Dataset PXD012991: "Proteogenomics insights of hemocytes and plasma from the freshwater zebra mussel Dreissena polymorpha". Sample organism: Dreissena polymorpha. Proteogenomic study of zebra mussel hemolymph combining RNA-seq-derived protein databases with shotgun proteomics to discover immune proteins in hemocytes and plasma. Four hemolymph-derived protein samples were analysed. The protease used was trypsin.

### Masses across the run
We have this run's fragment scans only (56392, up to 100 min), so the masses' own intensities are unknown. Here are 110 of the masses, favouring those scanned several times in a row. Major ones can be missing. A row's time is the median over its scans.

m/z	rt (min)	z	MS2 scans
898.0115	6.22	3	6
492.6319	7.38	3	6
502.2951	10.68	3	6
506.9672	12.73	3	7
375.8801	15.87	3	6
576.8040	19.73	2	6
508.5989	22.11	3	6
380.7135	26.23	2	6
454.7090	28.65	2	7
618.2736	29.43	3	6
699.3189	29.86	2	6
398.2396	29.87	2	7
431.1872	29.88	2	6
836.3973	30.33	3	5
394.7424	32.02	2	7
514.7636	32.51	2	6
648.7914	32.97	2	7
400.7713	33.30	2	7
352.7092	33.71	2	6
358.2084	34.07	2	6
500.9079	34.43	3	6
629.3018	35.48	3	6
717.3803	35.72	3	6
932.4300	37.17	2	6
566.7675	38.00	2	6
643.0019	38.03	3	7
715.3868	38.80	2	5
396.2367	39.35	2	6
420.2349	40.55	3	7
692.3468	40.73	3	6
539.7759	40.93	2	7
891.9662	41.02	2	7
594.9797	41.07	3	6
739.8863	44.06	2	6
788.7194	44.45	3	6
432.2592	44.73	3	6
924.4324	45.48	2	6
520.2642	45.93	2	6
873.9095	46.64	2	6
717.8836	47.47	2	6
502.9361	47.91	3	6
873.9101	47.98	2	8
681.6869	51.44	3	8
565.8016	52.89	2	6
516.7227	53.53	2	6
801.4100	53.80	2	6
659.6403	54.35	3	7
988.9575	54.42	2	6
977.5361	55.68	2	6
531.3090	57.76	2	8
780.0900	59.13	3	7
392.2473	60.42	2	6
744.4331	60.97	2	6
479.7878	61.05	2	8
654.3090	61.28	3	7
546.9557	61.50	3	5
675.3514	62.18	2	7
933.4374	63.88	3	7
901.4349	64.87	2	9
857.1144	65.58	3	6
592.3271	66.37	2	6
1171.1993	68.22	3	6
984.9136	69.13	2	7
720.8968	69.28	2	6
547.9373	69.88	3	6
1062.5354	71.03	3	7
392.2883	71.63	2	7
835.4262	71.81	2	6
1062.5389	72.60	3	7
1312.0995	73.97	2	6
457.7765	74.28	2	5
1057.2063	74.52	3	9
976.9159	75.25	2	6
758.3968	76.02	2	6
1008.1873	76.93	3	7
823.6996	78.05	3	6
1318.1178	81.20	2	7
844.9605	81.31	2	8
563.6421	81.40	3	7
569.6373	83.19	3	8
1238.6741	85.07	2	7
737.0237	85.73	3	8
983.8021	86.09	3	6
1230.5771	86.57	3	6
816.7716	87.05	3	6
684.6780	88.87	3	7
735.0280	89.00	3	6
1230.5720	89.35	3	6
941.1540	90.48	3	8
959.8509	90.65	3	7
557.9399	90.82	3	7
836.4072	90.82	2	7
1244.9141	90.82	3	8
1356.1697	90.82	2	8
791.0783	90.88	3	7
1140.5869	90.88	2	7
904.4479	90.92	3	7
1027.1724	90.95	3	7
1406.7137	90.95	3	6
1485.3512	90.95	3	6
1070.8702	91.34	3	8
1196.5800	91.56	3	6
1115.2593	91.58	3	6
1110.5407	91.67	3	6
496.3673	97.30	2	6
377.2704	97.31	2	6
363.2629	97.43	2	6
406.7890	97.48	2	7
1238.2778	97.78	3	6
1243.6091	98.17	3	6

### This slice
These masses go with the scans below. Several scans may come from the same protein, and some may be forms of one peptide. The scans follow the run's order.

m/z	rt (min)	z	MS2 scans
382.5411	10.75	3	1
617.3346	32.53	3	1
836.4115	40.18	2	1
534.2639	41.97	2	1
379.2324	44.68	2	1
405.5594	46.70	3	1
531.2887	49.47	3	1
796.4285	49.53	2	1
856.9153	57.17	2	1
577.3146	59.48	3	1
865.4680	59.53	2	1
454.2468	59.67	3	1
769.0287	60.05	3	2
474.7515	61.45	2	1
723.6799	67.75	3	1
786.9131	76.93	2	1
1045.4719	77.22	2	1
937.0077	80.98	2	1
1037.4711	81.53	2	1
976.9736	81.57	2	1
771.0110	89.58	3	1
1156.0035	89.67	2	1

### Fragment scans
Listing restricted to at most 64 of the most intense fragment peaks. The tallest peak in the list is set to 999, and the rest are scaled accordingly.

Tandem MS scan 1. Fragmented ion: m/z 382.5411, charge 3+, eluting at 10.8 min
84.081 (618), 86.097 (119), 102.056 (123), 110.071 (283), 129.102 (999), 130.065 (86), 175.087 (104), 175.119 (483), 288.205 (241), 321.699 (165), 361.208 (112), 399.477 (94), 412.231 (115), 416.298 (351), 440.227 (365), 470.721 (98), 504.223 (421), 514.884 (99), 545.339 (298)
Hits:
1. M[Oxidation]RAEPEKIR: firm, 99%
Source protein: Clathrin light chain (DPMN_021210, A0A9D4NMH8)
Peak annotations:
K-NH3 immonium 84.081
y1 175.119
b4 504.223
b4-CH4SO 440.227
y3 416.298
y4 545.339
y2 288.205
y5++ 321.699
E immonium 102.056
L/I immonium 86.097
p-CH4SO+++ 361.208

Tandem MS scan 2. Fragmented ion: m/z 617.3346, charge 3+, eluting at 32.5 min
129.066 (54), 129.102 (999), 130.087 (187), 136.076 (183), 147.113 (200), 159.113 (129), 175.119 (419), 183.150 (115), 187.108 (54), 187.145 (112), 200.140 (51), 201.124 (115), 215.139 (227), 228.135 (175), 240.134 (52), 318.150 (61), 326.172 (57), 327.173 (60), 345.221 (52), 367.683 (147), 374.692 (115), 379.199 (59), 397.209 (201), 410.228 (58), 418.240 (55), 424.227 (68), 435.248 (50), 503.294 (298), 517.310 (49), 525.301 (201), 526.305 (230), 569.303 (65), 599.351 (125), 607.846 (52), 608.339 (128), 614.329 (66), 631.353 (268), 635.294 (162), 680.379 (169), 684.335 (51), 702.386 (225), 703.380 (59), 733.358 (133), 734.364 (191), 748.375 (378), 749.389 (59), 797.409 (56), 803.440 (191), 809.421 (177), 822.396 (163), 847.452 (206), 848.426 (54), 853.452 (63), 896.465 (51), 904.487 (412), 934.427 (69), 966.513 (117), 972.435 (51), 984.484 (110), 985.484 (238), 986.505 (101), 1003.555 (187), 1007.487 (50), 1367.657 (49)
Hits:
1. IPGHSQQVVTTAQGTGIR: firm, 99%
Source protein: Host cell factor Kelch-repeats domain-containing protein (DPMN_005634, A0A9D4MQ12)
Peak annotations:
y1 175.119
y9 904.487
b7 748.375
y5 503.294
y6 631.353
y7 702.386
b8 847.452
y8 803.440
y10 1003.555
int. PGHSQQ 635.294
b7++ 374.692
a2 183.150
b8++ 424.227
y6-NH3 614.329
y3 345.221

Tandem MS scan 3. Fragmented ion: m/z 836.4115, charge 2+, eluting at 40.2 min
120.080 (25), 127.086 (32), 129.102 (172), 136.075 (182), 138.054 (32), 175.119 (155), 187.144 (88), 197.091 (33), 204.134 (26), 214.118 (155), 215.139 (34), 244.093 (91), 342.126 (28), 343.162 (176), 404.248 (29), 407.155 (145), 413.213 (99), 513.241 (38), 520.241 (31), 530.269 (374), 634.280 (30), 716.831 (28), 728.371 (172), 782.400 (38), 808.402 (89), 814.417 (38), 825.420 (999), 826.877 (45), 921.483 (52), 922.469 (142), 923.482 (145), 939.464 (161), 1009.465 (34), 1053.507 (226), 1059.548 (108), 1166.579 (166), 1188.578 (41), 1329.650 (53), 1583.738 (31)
Hits:
1. VNEYLNNPPTPGSNR: firm, 99%
Source protein: DEUBAD domain-containing protein (DPMN_158991, A0A9D4EMF5)
Peak annotations:
y8 825.420
y5 530.269
y10 1053.507
Y immonium 136.075
b3 343.162
y7 728.371
y11 1166.579
y9 939.464
b2 214.118
y1 175.119
int. NEY 407.155
y8++ 413.213
int. NE 244.093
y8-NH3 808.402
y12 1329.650
y5-NH3 513.241
b2-NH3 197.091
int. NEYL 520.241

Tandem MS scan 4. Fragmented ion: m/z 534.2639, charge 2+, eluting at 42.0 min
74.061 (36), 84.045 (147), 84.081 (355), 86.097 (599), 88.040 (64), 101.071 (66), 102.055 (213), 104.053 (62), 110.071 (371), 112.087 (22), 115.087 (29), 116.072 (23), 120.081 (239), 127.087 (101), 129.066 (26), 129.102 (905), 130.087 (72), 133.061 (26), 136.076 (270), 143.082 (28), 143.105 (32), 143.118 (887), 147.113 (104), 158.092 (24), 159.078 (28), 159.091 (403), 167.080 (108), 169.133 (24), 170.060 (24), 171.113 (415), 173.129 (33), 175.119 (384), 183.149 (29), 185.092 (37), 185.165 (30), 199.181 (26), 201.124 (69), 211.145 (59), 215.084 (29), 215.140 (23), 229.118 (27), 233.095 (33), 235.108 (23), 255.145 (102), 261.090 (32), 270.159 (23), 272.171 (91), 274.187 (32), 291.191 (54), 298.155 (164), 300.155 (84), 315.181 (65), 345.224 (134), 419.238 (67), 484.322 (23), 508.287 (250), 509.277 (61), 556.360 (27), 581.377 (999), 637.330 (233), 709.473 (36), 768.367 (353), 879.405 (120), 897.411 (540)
Hits:
1. AVEMEYAVR: firm, 99%
Source protein: alanine transaminase (DPMN_004133, A0A9D4MPQ3)
Peak annotations:
a2 143.118
y7 897.411
b2 171.113
y1 175.119
y6 768.367
Y immonium 136.076
y4 508.287
y5 637.330
E immonium 102.055
E-H2O immonium 84.045
y3 345.224
y7-H2O 879.405
b3 300.155
M immonium 104.053
y2 274.187
y1-NH3 158.092
R-NH3 immonium 112.087

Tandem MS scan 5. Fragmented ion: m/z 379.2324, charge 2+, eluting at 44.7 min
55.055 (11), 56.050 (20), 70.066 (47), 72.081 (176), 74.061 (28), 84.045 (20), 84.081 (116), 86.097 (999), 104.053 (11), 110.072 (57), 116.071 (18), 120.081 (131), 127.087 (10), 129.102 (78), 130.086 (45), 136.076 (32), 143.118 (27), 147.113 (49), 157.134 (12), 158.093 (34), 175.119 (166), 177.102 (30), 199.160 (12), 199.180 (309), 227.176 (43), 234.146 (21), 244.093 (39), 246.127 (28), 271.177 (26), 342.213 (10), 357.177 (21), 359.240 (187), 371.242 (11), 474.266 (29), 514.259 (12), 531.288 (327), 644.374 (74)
Hits:
1. LLGDALR: firm, 99%
Source protein: Signal transducer and activator of transcription (DPMN_153371, A0A9D4FPU1)
Peak annotations:
L/I immonium 86.097
y5 531.288
a2 199.180
y3 359.240
y1 175.119
y6 644.374
b2 227.176
int. GDA 244.093
y1-NH3 158.093
y4 474.266
y2-NH3 271.177
int. LGDA 357.177
y5-NH3 514.259
y3-NH3 342.213

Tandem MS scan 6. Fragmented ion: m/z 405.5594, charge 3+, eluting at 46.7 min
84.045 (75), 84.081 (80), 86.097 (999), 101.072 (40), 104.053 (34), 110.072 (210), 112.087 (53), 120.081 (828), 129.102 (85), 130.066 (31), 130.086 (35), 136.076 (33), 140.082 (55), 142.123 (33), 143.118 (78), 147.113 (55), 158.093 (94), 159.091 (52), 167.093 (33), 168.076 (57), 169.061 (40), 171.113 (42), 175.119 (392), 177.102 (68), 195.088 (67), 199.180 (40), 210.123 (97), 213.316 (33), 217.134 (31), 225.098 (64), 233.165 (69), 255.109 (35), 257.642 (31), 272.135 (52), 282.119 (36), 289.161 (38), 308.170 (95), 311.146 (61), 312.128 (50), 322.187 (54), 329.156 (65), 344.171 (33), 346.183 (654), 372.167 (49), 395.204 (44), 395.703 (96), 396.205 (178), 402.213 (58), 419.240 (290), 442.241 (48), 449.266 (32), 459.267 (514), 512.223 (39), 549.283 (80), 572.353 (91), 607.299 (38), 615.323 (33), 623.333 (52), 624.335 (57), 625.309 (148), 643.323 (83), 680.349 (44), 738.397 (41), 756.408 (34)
Hits:
1. LGHSFTLLGNR: firm, 99%
Source protein: Host cell factor Kelch-repeats domain-containing protein (DPMN_005634, A0A9D4MQ12)
Peak annotations:
L/I immonium 86.097
F immonium 120.081
y3 346.183
y4 459.267
y1 175.119
H immonium 110.072
b6-H2O 625.309
b3 308.170
y1-NH3 158.093
y5 572.353
b6 643.323
a2 143.118
int. GH 195.088
y3-NH3 329.156
int. HS 225.098
R-NH3 immonium 112.087
y2-NH3 272.135
int. HSF 372.167
y4-NH3 442.241
b4 395.204
b2 171.113
b7-H2O 738.397
y2 289.161
int. GHS 282.119
b7 756.408
int. GH-CO 167.093
a6 615.323

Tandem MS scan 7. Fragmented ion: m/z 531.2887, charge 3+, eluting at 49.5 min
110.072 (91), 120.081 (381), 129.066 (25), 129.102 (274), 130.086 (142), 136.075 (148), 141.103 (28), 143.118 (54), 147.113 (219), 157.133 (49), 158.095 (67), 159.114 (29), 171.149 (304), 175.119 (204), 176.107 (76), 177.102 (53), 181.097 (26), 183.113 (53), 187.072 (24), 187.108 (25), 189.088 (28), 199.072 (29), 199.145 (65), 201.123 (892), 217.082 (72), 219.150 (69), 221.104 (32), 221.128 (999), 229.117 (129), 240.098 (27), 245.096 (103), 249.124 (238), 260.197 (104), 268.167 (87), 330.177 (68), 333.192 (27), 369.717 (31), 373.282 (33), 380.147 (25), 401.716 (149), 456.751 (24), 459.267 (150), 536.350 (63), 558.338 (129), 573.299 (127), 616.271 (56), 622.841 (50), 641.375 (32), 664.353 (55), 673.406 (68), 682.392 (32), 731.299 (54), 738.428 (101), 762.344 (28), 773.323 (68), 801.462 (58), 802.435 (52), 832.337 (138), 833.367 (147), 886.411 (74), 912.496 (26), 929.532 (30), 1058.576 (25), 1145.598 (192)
Hits:
1. TFVVSEQQHYILK: firm, 99%
Source protein: Signal transducer and activator of transcription (DPMN_153371, A0A9D4FPU1)
Peak annotations:
a2 221.128
F immonium 120.081
int. VV-CO 171.149
y1-H2O 129.102
b2 249.124
y1 147.113
y9 1145.598
Y immonium 136.075
y1-NH3 130.086
y9++ 573.299
y2 260.197
H immonium 110.072
int. SE 217.082
y5 673.406
b3-H2O 330.177
int. VV 199.145
y4 536.350
y6 801.462
y10++ 622.841
y3 373.282
y7 929.532
int. VS-CO 159.114
int. SE-H2O 199.072
int. SE-CO 189.088
y7-NH3 912.496
y8 1058.576
int. VS 187.108
y7-NH3++ 456.751

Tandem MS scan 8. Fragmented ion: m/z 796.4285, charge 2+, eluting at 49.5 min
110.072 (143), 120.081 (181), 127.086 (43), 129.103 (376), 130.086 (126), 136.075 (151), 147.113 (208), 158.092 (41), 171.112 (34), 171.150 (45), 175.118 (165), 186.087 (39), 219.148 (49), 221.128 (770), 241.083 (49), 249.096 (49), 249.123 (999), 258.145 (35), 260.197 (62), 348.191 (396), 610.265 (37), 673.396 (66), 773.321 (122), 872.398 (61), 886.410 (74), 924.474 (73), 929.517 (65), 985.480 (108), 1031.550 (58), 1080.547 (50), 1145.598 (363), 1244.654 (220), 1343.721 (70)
The same neutral mass as scan 7, in a different charge state and at about the same time. The peaks in common include that scan's b2, y1, y2, y5, y7 and y9.
Hits:
1. TFVVSEQQHYILK: firm, 99%
Source protein: Signal transducer and activator of transcription (DPMN_153371, A0A9D4FPU1)
Peak annotations:
b2 249.123
a2 221.128
b3 348.191
y1-H2O 129.103
y9 1145.598
y10 1244.654
y1 147.113
F immonium 120.081
Y immonium 136.075
H immonium 110.072
y1-NH3 130.086
y11 1343.721
y5 673.396
y7 929.517
y2 260.197

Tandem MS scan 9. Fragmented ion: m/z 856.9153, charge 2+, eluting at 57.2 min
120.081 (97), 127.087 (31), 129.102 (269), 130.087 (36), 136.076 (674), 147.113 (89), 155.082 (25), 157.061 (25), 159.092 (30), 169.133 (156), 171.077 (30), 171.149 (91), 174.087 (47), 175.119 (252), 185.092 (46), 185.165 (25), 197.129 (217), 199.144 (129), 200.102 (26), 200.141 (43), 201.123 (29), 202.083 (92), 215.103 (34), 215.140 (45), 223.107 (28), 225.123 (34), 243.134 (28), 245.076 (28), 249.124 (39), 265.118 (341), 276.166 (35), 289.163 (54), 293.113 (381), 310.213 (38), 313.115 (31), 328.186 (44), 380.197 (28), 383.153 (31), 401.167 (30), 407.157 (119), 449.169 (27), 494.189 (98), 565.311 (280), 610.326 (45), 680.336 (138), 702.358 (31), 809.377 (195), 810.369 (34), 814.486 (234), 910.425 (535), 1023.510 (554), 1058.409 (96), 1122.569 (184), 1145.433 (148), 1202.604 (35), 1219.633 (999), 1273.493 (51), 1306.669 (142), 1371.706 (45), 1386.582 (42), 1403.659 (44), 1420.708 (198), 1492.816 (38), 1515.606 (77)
Hits:
1. YENSPVLTEDYINR: good, 90%
Source protein: Deoxynucleoside kinase domain-containing protein (DPMN_063211, A0A9D4CB94)
Peak annotations:
y10 1219.633
Y immonium 136.076
y8 1023.510
y7 910.425
b2 293.113
a2 265.118
y4 565.311
y1 175.119
int. PV 197.129
y12 1420.708
y6 809.377
y9 1122.569
int. PV-CO 169.133
y11 1306.669
y5 680.336
b3 407.157
b4 494.189
int. NS 202.083
y2 289.163
int. NS-CO 174.087
int. SP 185.092
y10++ 610.326
int. LT 215.140
int. PVL 310.213
y10-NH3 1202.604
int. ED 245.076

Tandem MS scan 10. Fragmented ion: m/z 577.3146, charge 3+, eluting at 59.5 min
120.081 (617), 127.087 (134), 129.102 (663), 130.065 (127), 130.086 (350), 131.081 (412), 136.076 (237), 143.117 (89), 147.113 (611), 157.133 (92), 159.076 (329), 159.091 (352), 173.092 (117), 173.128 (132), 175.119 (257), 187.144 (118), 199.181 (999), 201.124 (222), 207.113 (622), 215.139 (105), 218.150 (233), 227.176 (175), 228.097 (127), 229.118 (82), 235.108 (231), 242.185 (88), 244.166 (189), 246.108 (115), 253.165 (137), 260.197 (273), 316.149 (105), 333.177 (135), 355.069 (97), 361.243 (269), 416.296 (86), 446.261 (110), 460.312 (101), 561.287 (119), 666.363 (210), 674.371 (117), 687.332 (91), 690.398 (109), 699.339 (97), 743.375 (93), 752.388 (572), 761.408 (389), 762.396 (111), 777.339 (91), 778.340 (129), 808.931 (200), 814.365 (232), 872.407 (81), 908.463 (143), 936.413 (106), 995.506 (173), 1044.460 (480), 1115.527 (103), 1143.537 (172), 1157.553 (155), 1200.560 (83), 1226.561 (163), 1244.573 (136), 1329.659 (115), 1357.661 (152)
Hits:
1. LLGDALRADDTEVTLK: firm, 99%
Source protein: Signal transducer and activator of transcription (DPMN_153371, A0A9D4FPU1)
Peak annotations:
a2 199.181
y1-H2O 129.102
y1 147.113
y14++ 752.388
y1-NH3 130.086
y2 260.197
y3 361.243
y12++ 666.363
y15++ 808.931
b2 227.176
y6 690.398
y4 460.312
y14-H2O++ 743.375
y2-H2O 242.185

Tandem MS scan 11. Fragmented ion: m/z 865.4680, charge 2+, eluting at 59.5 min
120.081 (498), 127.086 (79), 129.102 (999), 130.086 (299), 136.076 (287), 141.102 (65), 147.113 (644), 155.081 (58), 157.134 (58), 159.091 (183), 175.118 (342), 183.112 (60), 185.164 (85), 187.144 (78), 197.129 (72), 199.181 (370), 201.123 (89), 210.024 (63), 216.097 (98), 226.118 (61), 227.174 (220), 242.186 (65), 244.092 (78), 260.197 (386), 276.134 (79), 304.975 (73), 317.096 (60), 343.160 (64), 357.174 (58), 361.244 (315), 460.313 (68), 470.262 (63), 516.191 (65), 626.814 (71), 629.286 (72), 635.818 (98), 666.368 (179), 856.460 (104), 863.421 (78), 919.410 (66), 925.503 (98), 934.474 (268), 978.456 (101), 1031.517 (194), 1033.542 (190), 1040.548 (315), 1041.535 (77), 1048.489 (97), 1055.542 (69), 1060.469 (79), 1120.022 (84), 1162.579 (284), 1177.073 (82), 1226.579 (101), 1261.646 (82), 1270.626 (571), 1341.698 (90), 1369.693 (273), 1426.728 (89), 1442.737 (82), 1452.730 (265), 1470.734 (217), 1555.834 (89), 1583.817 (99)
The same neutral mass as scan 10, at another charge and at about the same time. Recurring here: that scan's b2, y1, y2, y3, y4 and y12++.
Hits:
1. LLGDALRADDTEVTLK: firm, 99%
Source protein: Signal transducer and activator of transcription (DPMN_153371, A0A9D4FPU1)
Peak annotations:
y1-H2O 129.102
y1 147.113
b12 1270.626
y2 260.197
a2 199.181
y3 361.244
b10 1040.548
y1-NH3 130.086
b13 1369.693
b14-H2O 1452.730
b2 227.174
b14 1470.734
y12++ 666.368
p-H2O++ 856.460
b15 1583.817
b12++ 635.818
b9 925.503
a13 1341.698
a15 1555.834
int. VT 201.123
int. GDA 244.092
b12-H2O++ 626.814
y4 460.313
y2-H2O 242.186
b5 470.262
int. VT-H2O 183.112
int. LGDA 357.174

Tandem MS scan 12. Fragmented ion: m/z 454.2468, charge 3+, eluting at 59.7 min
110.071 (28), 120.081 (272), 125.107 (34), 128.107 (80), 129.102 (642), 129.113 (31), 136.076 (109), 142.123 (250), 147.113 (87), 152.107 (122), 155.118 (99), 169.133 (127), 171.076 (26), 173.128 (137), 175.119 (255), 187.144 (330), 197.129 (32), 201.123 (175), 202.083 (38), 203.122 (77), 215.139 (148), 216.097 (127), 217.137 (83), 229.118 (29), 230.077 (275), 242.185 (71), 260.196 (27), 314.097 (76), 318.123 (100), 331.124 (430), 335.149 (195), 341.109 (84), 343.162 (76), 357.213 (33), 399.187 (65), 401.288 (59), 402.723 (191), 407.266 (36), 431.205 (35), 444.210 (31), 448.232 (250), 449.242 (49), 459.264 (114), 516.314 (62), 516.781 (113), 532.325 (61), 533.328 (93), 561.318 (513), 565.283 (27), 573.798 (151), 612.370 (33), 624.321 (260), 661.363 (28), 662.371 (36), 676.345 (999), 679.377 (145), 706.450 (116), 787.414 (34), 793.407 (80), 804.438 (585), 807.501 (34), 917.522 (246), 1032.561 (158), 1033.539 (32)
Hits:
1. LTNDLKDLLC[Carbamidomethyl]R: firm, 99%
Source protein: Signal transducer and activator of transcription (DPMN_153371, A0A9D4FPU1)
Peak annotations:
y5 676.345
y6 804.438
y4 561.318
int. TND 331.124
a2 187.144
int. ND 230.077
y10++ 624.321
y1 175.119
y3 448.232
y7 917.522
y2 335.149
y6++ 402.723
int. DL-CO 201.123
y8 1032.561
y9++ 573.798
b2 215.139
int. TN 216.097
y7++ 459.264
y8++ 516.781
y2-NH3 318.123
int. NDL 343.162
int. LK 242.185
int. ND-CO 202.083
y3-NH3 431.205
y6-NH3 787.414
int. DLK 357.213
b2-H2O 197.129
b4 444.210
R immonium 129.113
int. DL 229.118
y9-NH3++ 565.283

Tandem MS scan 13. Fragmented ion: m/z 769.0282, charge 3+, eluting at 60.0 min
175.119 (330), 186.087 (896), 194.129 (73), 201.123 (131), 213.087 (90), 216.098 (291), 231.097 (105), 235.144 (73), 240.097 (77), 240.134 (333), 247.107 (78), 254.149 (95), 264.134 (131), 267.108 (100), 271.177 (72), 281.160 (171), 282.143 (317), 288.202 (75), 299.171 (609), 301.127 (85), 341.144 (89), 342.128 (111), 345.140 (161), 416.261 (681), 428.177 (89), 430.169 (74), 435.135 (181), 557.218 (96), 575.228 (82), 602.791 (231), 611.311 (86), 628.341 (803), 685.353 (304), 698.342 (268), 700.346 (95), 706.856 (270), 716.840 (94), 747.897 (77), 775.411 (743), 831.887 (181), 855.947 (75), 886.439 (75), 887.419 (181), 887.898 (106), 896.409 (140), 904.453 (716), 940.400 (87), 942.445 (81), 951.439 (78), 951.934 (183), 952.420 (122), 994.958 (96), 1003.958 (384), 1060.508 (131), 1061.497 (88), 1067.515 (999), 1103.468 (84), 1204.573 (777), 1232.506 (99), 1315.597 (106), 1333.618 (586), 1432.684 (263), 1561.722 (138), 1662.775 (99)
Hits:
1. NALSQETEVEHYEFPDQIR: firm, 99%
Source protein: Ras-related protein Rab-7a (DPMN_118695, A0A9D4GKL0)
Peak annotations:
y8 1067.515
b2 186.087
y5 628.341
y9 1204.573
y6 775.411
y7 904.453
y3 416.261
b3 299.171
y10 1333.618
y16++ 1003.958
y1 175.119
b3-NH3 282.143
int. SQ 216.098
y11 1432.684
y9++ 602.791
y15-NH3++ 951.934
y13++ 831.887
y7-NH3 887.419
b3-H2O 281.160
int. SQE 345.140
y14++ 896.409
y12 1561.722
y17++ 1060.508
int. LS 201.123
y10-H2O 1315.597
b15++ 887.898
int. ET 231.097
int. EH 267.108
y13 1662.775
y16-H2O++ 994.958
y11++ 716.840
int. PD 213.087
int. PDQ 341.144
y5-NH3 611.311
int. HY 301.127
y15-H2O++ 951.439
y2 288.202
y7-H2O 886.439
int. EHY 430.169
a3 271.177

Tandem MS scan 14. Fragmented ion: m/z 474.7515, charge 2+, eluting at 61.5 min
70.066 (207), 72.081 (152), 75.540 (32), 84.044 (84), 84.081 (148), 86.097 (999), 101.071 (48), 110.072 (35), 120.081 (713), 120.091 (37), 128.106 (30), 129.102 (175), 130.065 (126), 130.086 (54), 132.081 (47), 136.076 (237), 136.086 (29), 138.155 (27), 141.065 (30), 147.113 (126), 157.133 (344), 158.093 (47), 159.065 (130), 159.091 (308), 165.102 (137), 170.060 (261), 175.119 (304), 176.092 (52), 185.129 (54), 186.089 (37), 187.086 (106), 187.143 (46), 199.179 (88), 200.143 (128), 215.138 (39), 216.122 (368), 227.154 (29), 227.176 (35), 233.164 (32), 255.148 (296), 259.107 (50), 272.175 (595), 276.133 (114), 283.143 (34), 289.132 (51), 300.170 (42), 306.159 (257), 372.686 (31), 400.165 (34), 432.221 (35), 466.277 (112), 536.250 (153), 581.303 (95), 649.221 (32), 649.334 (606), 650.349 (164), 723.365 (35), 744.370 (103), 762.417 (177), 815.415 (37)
Hits:
1. WIITEMR: firm, 99%
Source protein: Deoxynucleoside kinase domain-containing protein (DPMN_063211, A0A9D4CB94)
Peak annotations:
L/I immonium 86.097
y5 649.334
a2 272.175
W immonium 159.091
y1 175.119
y2 306.159
y6 762.417
y4 536.250
E-H2O immonium 84.044
y2-NH3 289.132
y1-NH3 158.093
b2 300.170

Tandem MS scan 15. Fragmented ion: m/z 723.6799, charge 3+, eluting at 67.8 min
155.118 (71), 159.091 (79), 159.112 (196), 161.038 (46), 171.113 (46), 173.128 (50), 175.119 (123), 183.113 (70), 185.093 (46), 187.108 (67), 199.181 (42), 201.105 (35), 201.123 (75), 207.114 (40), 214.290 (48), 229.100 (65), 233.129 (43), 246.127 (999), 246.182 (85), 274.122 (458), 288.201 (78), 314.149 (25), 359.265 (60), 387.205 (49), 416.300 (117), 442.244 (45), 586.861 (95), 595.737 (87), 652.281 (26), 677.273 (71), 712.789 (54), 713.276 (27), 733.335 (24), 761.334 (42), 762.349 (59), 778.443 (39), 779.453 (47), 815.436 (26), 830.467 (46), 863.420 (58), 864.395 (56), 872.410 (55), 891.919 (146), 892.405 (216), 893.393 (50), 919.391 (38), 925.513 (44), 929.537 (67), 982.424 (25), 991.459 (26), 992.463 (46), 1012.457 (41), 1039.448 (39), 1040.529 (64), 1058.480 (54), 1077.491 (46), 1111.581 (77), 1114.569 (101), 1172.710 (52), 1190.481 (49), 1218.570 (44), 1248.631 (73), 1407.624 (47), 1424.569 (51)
Hits:
1. C[Carbamidomethyl]IIPYNC[Carbamidomethyl]HADFGQYALVK: firm, 99%
Source protein: Sushi, von Willebrand factor type A, EGF and pentraxin domain-containing protein 1 (DPMN_153624, A0A9D4J685)
Peak annotations:
a2 246.127
b2 274.122
y15++ 891.919
y2 246.182
y10 1111.581
y11 1248.631
y9 1040.529
y3 359.265
b3 387.205
y8 925.513
y7 778.443

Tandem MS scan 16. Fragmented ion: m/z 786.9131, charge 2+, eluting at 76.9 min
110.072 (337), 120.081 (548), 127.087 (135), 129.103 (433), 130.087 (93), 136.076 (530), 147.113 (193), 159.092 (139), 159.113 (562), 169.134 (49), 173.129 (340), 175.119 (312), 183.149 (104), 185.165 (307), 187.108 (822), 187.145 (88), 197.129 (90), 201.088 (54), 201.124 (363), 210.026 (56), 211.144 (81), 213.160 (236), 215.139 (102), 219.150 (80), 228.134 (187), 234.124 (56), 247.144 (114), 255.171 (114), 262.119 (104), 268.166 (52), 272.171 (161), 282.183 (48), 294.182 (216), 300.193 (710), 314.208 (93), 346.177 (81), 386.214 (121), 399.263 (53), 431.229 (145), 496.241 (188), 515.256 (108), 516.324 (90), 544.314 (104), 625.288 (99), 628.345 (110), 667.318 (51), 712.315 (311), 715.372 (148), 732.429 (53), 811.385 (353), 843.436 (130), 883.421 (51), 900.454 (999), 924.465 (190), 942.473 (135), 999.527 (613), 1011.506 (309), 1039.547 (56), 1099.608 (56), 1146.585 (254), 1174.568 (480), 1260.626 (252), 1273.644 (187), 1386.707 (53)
Hits:
1. SVLVYSLVSESDFK: firm, 99%
Source protein: VWFD domain-containing protein (DPMN_105036, A0A9D4H8U5)
Peak annotations:
b2 187.108
b3 300.193
a2 159.113
F immonium 120.081
Y immonium 136.076
y10 1174.568
y1-H2O 129.103
int. SL 201.124
y7 811.385
int. SL-CO 173.129
y6 712.315
y9 1011.506
int. VL-CO 185.165
int. VL 213.160
y2 294.182
y1 147.113
y8 924.465
y4 496.241
y11 1273.644
b5-H2O 544.314
y5 625.288
y1-NH3 130.087
y12 1386.707
b4 399.263
b3-H2O 282.183

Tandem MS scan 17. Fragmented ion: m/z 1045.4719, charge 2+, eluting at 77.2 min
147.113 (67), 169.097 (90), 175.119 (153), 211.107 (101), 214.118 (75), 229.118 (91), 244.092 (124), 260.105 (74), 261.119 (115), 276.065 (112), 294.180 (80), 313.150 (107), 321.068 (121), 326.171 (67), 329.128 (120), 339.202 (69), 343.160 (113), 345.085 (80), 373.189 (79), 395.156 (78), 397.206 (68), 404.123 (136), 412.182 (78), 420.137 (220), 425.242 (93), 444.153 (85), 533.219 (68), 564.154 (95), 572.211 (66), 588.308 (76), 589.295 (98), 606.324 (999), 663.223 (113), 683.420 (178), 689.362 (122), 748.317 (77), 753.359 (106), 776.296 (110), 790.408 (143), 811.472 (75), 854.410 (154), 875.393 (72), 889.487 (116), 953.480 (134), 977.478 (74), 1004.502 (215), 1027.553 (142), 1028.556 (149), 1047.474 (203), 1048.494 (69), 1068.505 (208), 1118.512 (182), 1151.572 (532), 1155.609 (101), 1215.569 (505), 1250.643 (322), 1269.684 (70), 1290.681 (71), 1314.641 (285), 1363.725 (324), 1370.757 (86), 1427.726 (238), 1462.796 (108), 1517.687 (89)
Hits:
1. GADC[Carbamidomethyl]C[Carbamidomethyl]VLVFDVTM[Oxidation]PNTFK: firm, 99%
Source protein: Ras-related protein Rab-7a (DPMN_118695, A0A9D4GKL0)
Peak annotations:
y5 606.324
y10-CH4SO 1151.572
y10 1215.569
y12-CH4SO 1363.725
y11-CH4SO 1250.643
y11 1314.641
y12 1427.726
int. C[Carbamidomethyl]C[Carbamidomethyl]V 420.137
y9-CH4SO 1004.502
y9 1068.505
y7 854.410
y7-CH4SO 790.408
b4 404.123
y8 953.480
b3 244.092
y6-CH4SO 689.362
b6 663.223
y13-CH4SO 1462.796
int. PNT 313.150
y6 753.359
y5-NH3 589.295
b5 564.154
y2 294.180
int. C[Carbamidomethyl]VL 373.189
y5-H2O 588.308
int. C[Carbamidomethyl]C[Carbamidomethyl]VL 533.219
y1 147.113

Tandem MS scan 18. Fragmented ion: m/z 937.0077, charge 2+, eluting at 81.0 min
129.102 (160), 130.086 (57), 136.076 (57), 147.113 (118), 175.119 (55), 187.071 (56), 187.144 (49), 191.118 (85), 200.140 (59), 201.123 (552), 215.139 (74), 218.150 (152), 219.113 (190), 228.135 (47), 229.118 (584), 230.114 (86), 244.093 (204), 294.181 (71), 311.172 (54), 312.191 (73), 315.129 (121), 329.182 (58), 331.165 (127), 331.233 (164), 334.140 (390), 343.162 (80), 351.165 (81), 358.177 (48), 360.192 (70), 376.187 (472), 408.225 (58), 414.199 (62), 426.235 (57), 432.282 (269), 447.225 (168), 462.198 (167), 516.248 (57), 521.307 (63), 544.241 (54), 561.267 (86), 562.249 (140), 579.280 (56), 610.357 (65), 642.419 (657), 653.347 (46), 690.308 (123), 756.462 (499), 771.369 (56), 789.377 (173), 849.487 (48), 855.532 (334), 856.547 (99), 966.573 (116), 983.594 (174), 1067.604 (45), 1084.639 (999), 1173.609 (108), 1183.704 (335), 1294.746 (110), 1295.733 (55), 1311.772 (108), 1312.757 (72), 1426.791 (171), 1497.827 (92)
Hits:
1. DIFADQVTQVNPLTLAK: firm, 99%
Source protein: Deoxynucleoside kinase domain-containing protein (DPMN_063211, A0A9D4CB94)
Peak annotations:
y10 1084.639
y6 642.419
b2 229.118
a2 201.123
y7 756.462
b3 376.187
int. FAD 334.140
y11 1183.704
y8 855.532
y4 432.282
int. DQ 244.093
int. FA 219.113
y9 983.594
b7 789.377
y13 1426.791
b4 447.225
int. FADQ 462.198
y3 331.233
y1-H2O 129.102
y2 218.150
b5 562.249
b6 690.308
int. ADQ 315.129
y1 147.113
y12-NH3 1294.746
y12 1311.772
y14 1497.827
int. TQ 230.114
int. FA-CO 191.118
int. DQV 343.162
int. LT 215.139
int. PLT 312.191
int. PLT-H2O 294.181
int. ADQV 414.199
y2-H2O 200.140
int. QVT 329.182
y1-NH3 130.086
int. NPLT 426.235
int. AD 187.071
b7-H2O 771.369
int. VNP 311.172
b5-H2O 544.241
int. LT-CO 187.144
b3-H2O 358.177
int. QV 228.135
y10-NH3 1067.604

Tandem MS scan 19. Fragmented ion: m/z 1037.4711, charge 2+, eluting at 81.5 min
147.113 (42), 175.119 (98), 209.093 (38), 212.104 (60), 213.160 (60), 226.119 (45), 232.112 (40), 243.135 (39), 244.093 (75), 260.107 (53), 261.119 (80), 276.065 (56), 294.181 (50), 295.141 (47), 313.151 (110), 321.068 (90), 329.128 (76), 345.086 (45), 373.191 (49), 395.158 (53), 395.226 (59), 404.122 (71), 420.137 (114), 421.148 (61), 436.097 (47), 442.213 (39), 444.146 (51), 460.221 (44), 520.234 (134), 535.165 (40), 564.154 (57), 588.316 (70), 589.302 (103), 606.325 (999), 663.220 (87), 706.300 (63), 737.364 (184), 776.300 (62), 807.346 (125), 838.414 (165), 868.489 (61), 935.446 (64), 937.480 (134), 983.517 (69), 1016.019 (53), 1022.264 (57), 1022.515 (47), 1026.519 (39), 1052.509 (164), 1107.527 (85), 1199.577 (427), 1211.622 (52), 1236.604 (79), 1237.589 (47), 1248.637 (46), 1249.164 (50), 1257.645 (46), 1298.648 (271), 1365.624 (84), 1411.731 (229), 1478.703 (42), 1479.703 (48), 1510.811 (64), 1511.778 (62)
Against scan 17, the neutral mass is about 16.00 Da lighter. The peaks in common include scan 17's b3, b4, b5, b6, y1, y2 and y5. Moved by the same mass: scan 17's y6 to 737.364, y7 to 838.414, y8 to 937.480, y9 to 1052.509, y10 to 1199.577.
Hits:
1. GADC[Carbamidomethyl]C[Carbamidomethyl]VLVFDVTMPNTFK: firm, 99%
Source protein: Ras-related protein Rab-7a (DPMN_118695, A0A9D4GKL0)
Peak annotations:
y5 606.325
y10 1199.577
y11 1298.648
y12 1411.731
y6 737.364
y7 838.414
y9 1052.509
y8 937.480
int. C[Carbamidomethyl]C[Carbamidomethyl]V 420.137
int. PNT 313.151
y5-NH3 589.302
int. C[Carbamidomethyl]C[Carbamidomethyl] 321.068
b6 663.220
b3 244.093
b4 404.122
y5-H2O 588.316
y13 1510.811
b7 776.300
int. VL 213.160
int. PN 212.104
y3 395.226
b5 564.154
int. DC[Carbamidomethyl] 276.065
int. C[Carbamidomethyl]V 260.107
y2 294.181
int. C[Carbamidomethyl]VL 373.191
int. DC[Carbamidomethyl]C[Carbamidomethyl] 436.097
int. PNT-H2O 295.141
int. PNTF 460.221
y1 147.113
int. C[Carbamidomethyl]V-CO 232.112
int. DC[Carbamidomethyl]C[Carbamidomethyl]V 535.165

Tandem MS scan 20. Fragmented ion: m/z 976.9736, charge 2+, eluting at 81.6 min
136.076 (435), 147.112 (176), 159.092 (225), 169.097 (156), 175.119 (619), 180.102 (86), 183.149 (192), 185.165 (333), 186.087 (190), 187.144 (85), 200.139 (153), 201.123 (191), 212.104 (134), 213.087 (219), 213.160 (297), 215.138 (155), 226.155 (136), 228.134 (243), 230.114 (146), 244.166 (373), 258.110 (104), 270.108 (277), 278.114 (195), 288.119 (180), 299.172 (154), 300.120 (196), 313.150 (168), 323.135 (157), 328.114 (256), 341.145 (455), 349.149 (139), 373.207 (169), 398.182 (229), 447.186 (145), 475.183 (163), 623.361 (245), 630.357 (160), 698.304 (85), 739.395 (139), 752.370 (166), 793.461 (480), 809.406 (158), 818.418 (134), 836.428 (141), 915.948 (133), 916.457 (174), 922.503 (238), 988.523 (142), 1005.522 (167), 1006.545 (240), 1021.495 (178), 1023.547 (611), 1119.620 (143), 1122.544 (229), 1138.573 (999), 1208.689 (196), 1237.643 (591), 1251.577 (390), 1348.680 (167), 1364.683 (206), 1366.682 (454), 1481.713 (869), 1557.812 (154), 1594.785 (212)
Hits:
1. EGTALDEVDTEGLSFLTR: firm, 99%
Source protein: Sjoegren syndrome/scleroderma autoantigen 1 (DPMN_093767, A0A9D4L3J7)
Peak annotations:
y10 1138.573
y13 1481.713
y1 175.119
y9 1023.547
y11 1237.643
y7 793.461
b4-H2O 341.145
y12 1366.682
b3-H2O 270.108
y8 922.503
y14 1594.785
int. LS 201.123
b3 288.119
y12-H2O 1348.680
int. LT 215.138
int. GTA 230.114
int. GTA-H2O 212.104
int. LT-CO 187.144
b7-H2O 698.304

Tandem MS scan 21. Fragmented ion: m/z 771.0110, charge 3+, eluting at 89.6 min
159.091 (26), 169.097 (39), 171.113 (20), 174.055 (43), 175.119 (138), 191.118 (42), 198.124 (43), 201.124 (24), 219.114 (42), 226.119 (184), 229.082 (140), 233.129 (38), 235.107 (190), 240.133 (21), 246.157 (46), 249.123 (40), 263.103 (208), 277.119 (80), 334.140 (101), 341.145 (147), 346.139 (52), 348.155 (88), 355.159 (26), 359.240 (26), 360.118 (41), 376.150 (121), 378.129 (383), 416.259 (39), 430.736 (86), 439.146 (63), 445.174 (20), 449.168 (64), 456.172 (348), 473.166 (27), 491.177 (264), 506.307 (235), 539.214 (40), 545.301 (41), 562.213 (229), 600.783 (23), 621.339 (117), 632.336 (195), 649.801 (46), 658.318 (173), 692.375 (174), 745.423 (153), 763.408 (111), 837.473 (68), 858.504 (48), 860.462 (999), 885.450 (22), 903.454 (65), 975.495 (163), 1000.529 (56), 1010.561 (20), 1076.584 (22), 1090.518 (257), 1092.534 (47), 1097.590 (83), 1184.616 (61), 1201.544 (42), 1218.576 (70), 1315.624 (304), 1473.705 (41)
Hits:
1. [Acetyl]-ADFDAFESAPQDDPAADFLAR: firm, 99%
Source protein: Clathrin light chain (DPMN_021210, A0A9D4NMH8)
Peak annotations:
y8 860.462
int. DFD 378.129
int. PQDD 456.172
y12 1315.624
b4 491.177
y10 1090.518
y4 506.307
b5 562.213
int. DF 263.103
int. DF-CO 235.107
int. PQ 226.119
y6 692.375
y12++ 658.318
y9 975.495
int. PQD 341.145
b2 229.082
y1 175.119
b3 376.150
y5 621.339
y7 763.408
int. FDA 334.140
a3 348.155
y8++ 430.736
int. FE 277.119
y11 1218.576
int. DFDA 449.168
y2 246.157
y12-NH3++ 649.801
int. PQ-CO 198.124
y11-NH3 1201.544
int. AF 219.114
int. AF-CO 191.118
y14 1473.705
int. FE-CO 249.123
int. AP 169.097
b4-H2O 473.166
y3 359.240
int. DPAA 355.159
y11-H2O++ 600.783
int. PAA 240.133

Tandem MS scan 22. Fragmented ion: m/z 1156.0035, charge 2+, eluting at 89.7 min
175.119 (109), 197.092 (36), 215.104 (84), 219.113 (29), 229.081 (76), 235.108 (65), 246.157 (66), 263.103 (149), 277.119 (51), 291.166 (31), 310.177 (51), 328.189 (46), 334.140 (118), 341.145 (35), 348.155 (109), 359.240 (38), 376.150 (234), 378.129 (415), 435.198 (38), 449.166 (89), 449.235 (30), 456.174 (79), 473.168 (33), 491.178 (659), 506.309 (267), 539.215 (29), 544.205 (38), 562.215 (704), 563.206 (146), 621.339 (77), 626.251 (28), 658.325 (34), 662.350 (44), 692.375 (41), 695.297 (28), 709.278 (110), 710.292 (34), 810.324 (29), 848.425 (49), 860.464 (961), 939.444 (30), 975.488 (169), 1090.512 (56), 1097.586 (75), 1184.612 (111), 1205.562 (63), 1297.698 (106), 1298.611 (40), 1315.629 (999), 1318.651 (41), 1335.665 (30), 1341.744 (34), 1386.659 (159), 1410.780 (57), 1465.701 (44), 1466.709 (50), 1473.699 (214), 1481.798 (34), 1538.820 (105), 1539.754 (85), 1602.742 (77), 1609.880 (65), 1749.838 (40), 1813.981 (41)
The same neutral mass as scan 21, in a different charge state and at about the same time. Recurring here: that scan's y5, y6, y8, y9, y10, y12, y12++ and y14.
Hits:
1. [Acetyl]-ADFDAFESAPQDDPAADFLAR: good, 90%
Source protein: Clathrin light chain (DPMN_021210, A0A9D4NMH8)
Peak annotations:
y12 1315.629
y8 860.464
b5 562.215
b4 491.178
int. DFD 378.129
y4 506.309
b3 376.150
y14 1473.699
y9 975.488
y13 1386.659
int. DF 263.103
int. FDA 334.140
b6 709.278
y1 175.119
a3 348.155
int. DFDA 449.166
int. PQDD 456.174
y15 1602.742
y5 621.339
b2 229.081
y2 246.157
int. DF-CO 235.108
y10 1090.512
int. FE 277.119
y6 692.375
y12-NH3 1298.611
y3 359.240
b5-H2O 544.205
int. PQD 341.145
y12++ 658.325
b4-H2O 473.168
int. AF 219.113

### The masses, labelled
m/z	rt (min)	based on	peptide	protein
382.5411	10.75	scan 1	M[Oxidation]RAEPEKIR	Clathrin light chain (A0A9D4NMH8)
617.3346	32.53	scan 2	IPGHSQQVVTTAQGTGIR	Host cell factor Kelch-repeats domain-containing protein (A0A9D4MQ12)
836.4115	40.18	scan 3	VNEYLNNPPTPGSNR	DEUBAD domain-containing protein (A0A9D4EMF5)
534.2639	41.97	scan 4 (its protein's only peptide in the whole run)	AVEMEYAVR	alanine transaminase (A0A9D4MPQ3) (rests on one peptide)
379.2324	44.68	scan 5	LLGDALR	Signal transducer and activator of transcription (A0A9D4FPU1)
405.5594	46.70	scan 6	LGHSFTLLGNR	Host cell factor Kelch-repeats domain-containing protein (A0A9D4MQ12)
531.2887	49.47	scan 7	TFVVSEQQHYILK	Signal transducer and activator of transcription (A0A9D4FPU1)
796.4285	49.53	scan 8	TFVVSEQQHYILK	Signal transducer and activator of transcription (A0A9D4FPU1)
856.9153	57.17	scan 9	YENSPVLTEDYINR	Deoxynucleoside kinase domain-containing protein (A0A9D4CB94)
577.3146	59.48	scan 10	LLGDALRADDTEVTLK	Signal transducer and activator of transcription (A0A9D4FPU1)
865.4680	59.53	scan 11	LLGDALRADDTEVTLK	Signal transducer and activator of transcription (A0A9D4FPU1)
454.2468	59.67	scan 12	LTNDLKDLLC[Carbamidomethyl]R	Signal transducer and activator of transcription (A0A9D4FPU1)
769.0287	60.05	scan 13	NALSQETEVEHYEFPDQIR	Ras-related protein Rab-7a (A0A9D4GKL0)
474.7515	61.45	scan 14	WIITEMR	Deoxynucleoside kinase domain-containing protein (A0A9D4CB94)
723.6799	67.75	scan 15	C[Carbamidomethyl]IIPYNC[Carbamidomethyl]HADFGQYALVK	Sushi, von Willebrand factor type A, EGF and pentraxin domain-containing protein 1 (A0A9D4J685)
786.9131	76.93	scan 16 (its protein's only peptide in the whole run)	SVLVYSLVSESDFK	VWFD domain-containing protein (A0A9D4H8U5) (rests on one peptide)
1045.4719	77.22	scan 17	GADC[Carbamidomethyl]C[Carbamidomethyl]VLVFDVTM[Oxidation]PNTFK	Ras-related protein Rab-7a (A0A9D4GKL0)
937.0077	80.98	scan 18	DIFADQVTQVNPLTLAK	Deoxynucleoside kinase domain-containing protein (A0A9D4CB94)
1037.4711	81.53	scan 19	GADC[Carbamidomethyl]C[Carbamidomethyl]VLVFDVTMPNTFK	Ras-related protein Rab-7a (A0A9D4GKL0)
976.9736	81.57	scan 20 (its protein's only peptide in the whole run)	EGTALDEVDTEGLSFLTR	Sjoegren syndrome/scleroderma autoantigen 1 (A0A9D4L3J7) (rests on one peptide)
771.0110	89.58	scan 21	[Acetyl]-ADFDAFESAPQDDPAADFLAR	Clathrin light chain (A0A9D4NMH8)
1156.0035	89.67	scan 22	[Acetyl]-ADFDAFESAPQDDPAADFLAR	Clathrin light chain (A0A9D4NMH8)

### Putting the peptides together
- Scans 1, 21 and 22: 2 peptides of Clathrin light chain (DPMN_021210, A0A9D4NMH8). These scans cover residues 2-22 and 103-111 of its 221 residues.
- Scans 2 and 6: 2 peptides of Host cell factor Kelch-repeats domain-containing protein (DPMN_005634, A0A9D4MQ12). These scans cover residues 127-137 and 533-550 of its 571 residues.
- Scans 5, 7, 8, 10, 11 and 12: 4 peptides of Signal transducer and activator of transcription (DPMN_153371, A0A9D4FPU1). These scans cover residues 332-355 and 558-573 of its 1093 residues.
- Scans 9, 14 and 18: 3 peptides of Deoxynucleoside kinase domain-containing protein (DPMN_063211, A0A9D4CB94). These scans cover residues 231-237, 243-256 and 372-388 of its 397 residues.
- Scans 13, 17 and 19: 2 peptides of Ras-related protein Rab-7a (DPMN_118695, A0A9D4GKL0). These scans cover residues 80-97 and 172-190 of its 205 residues.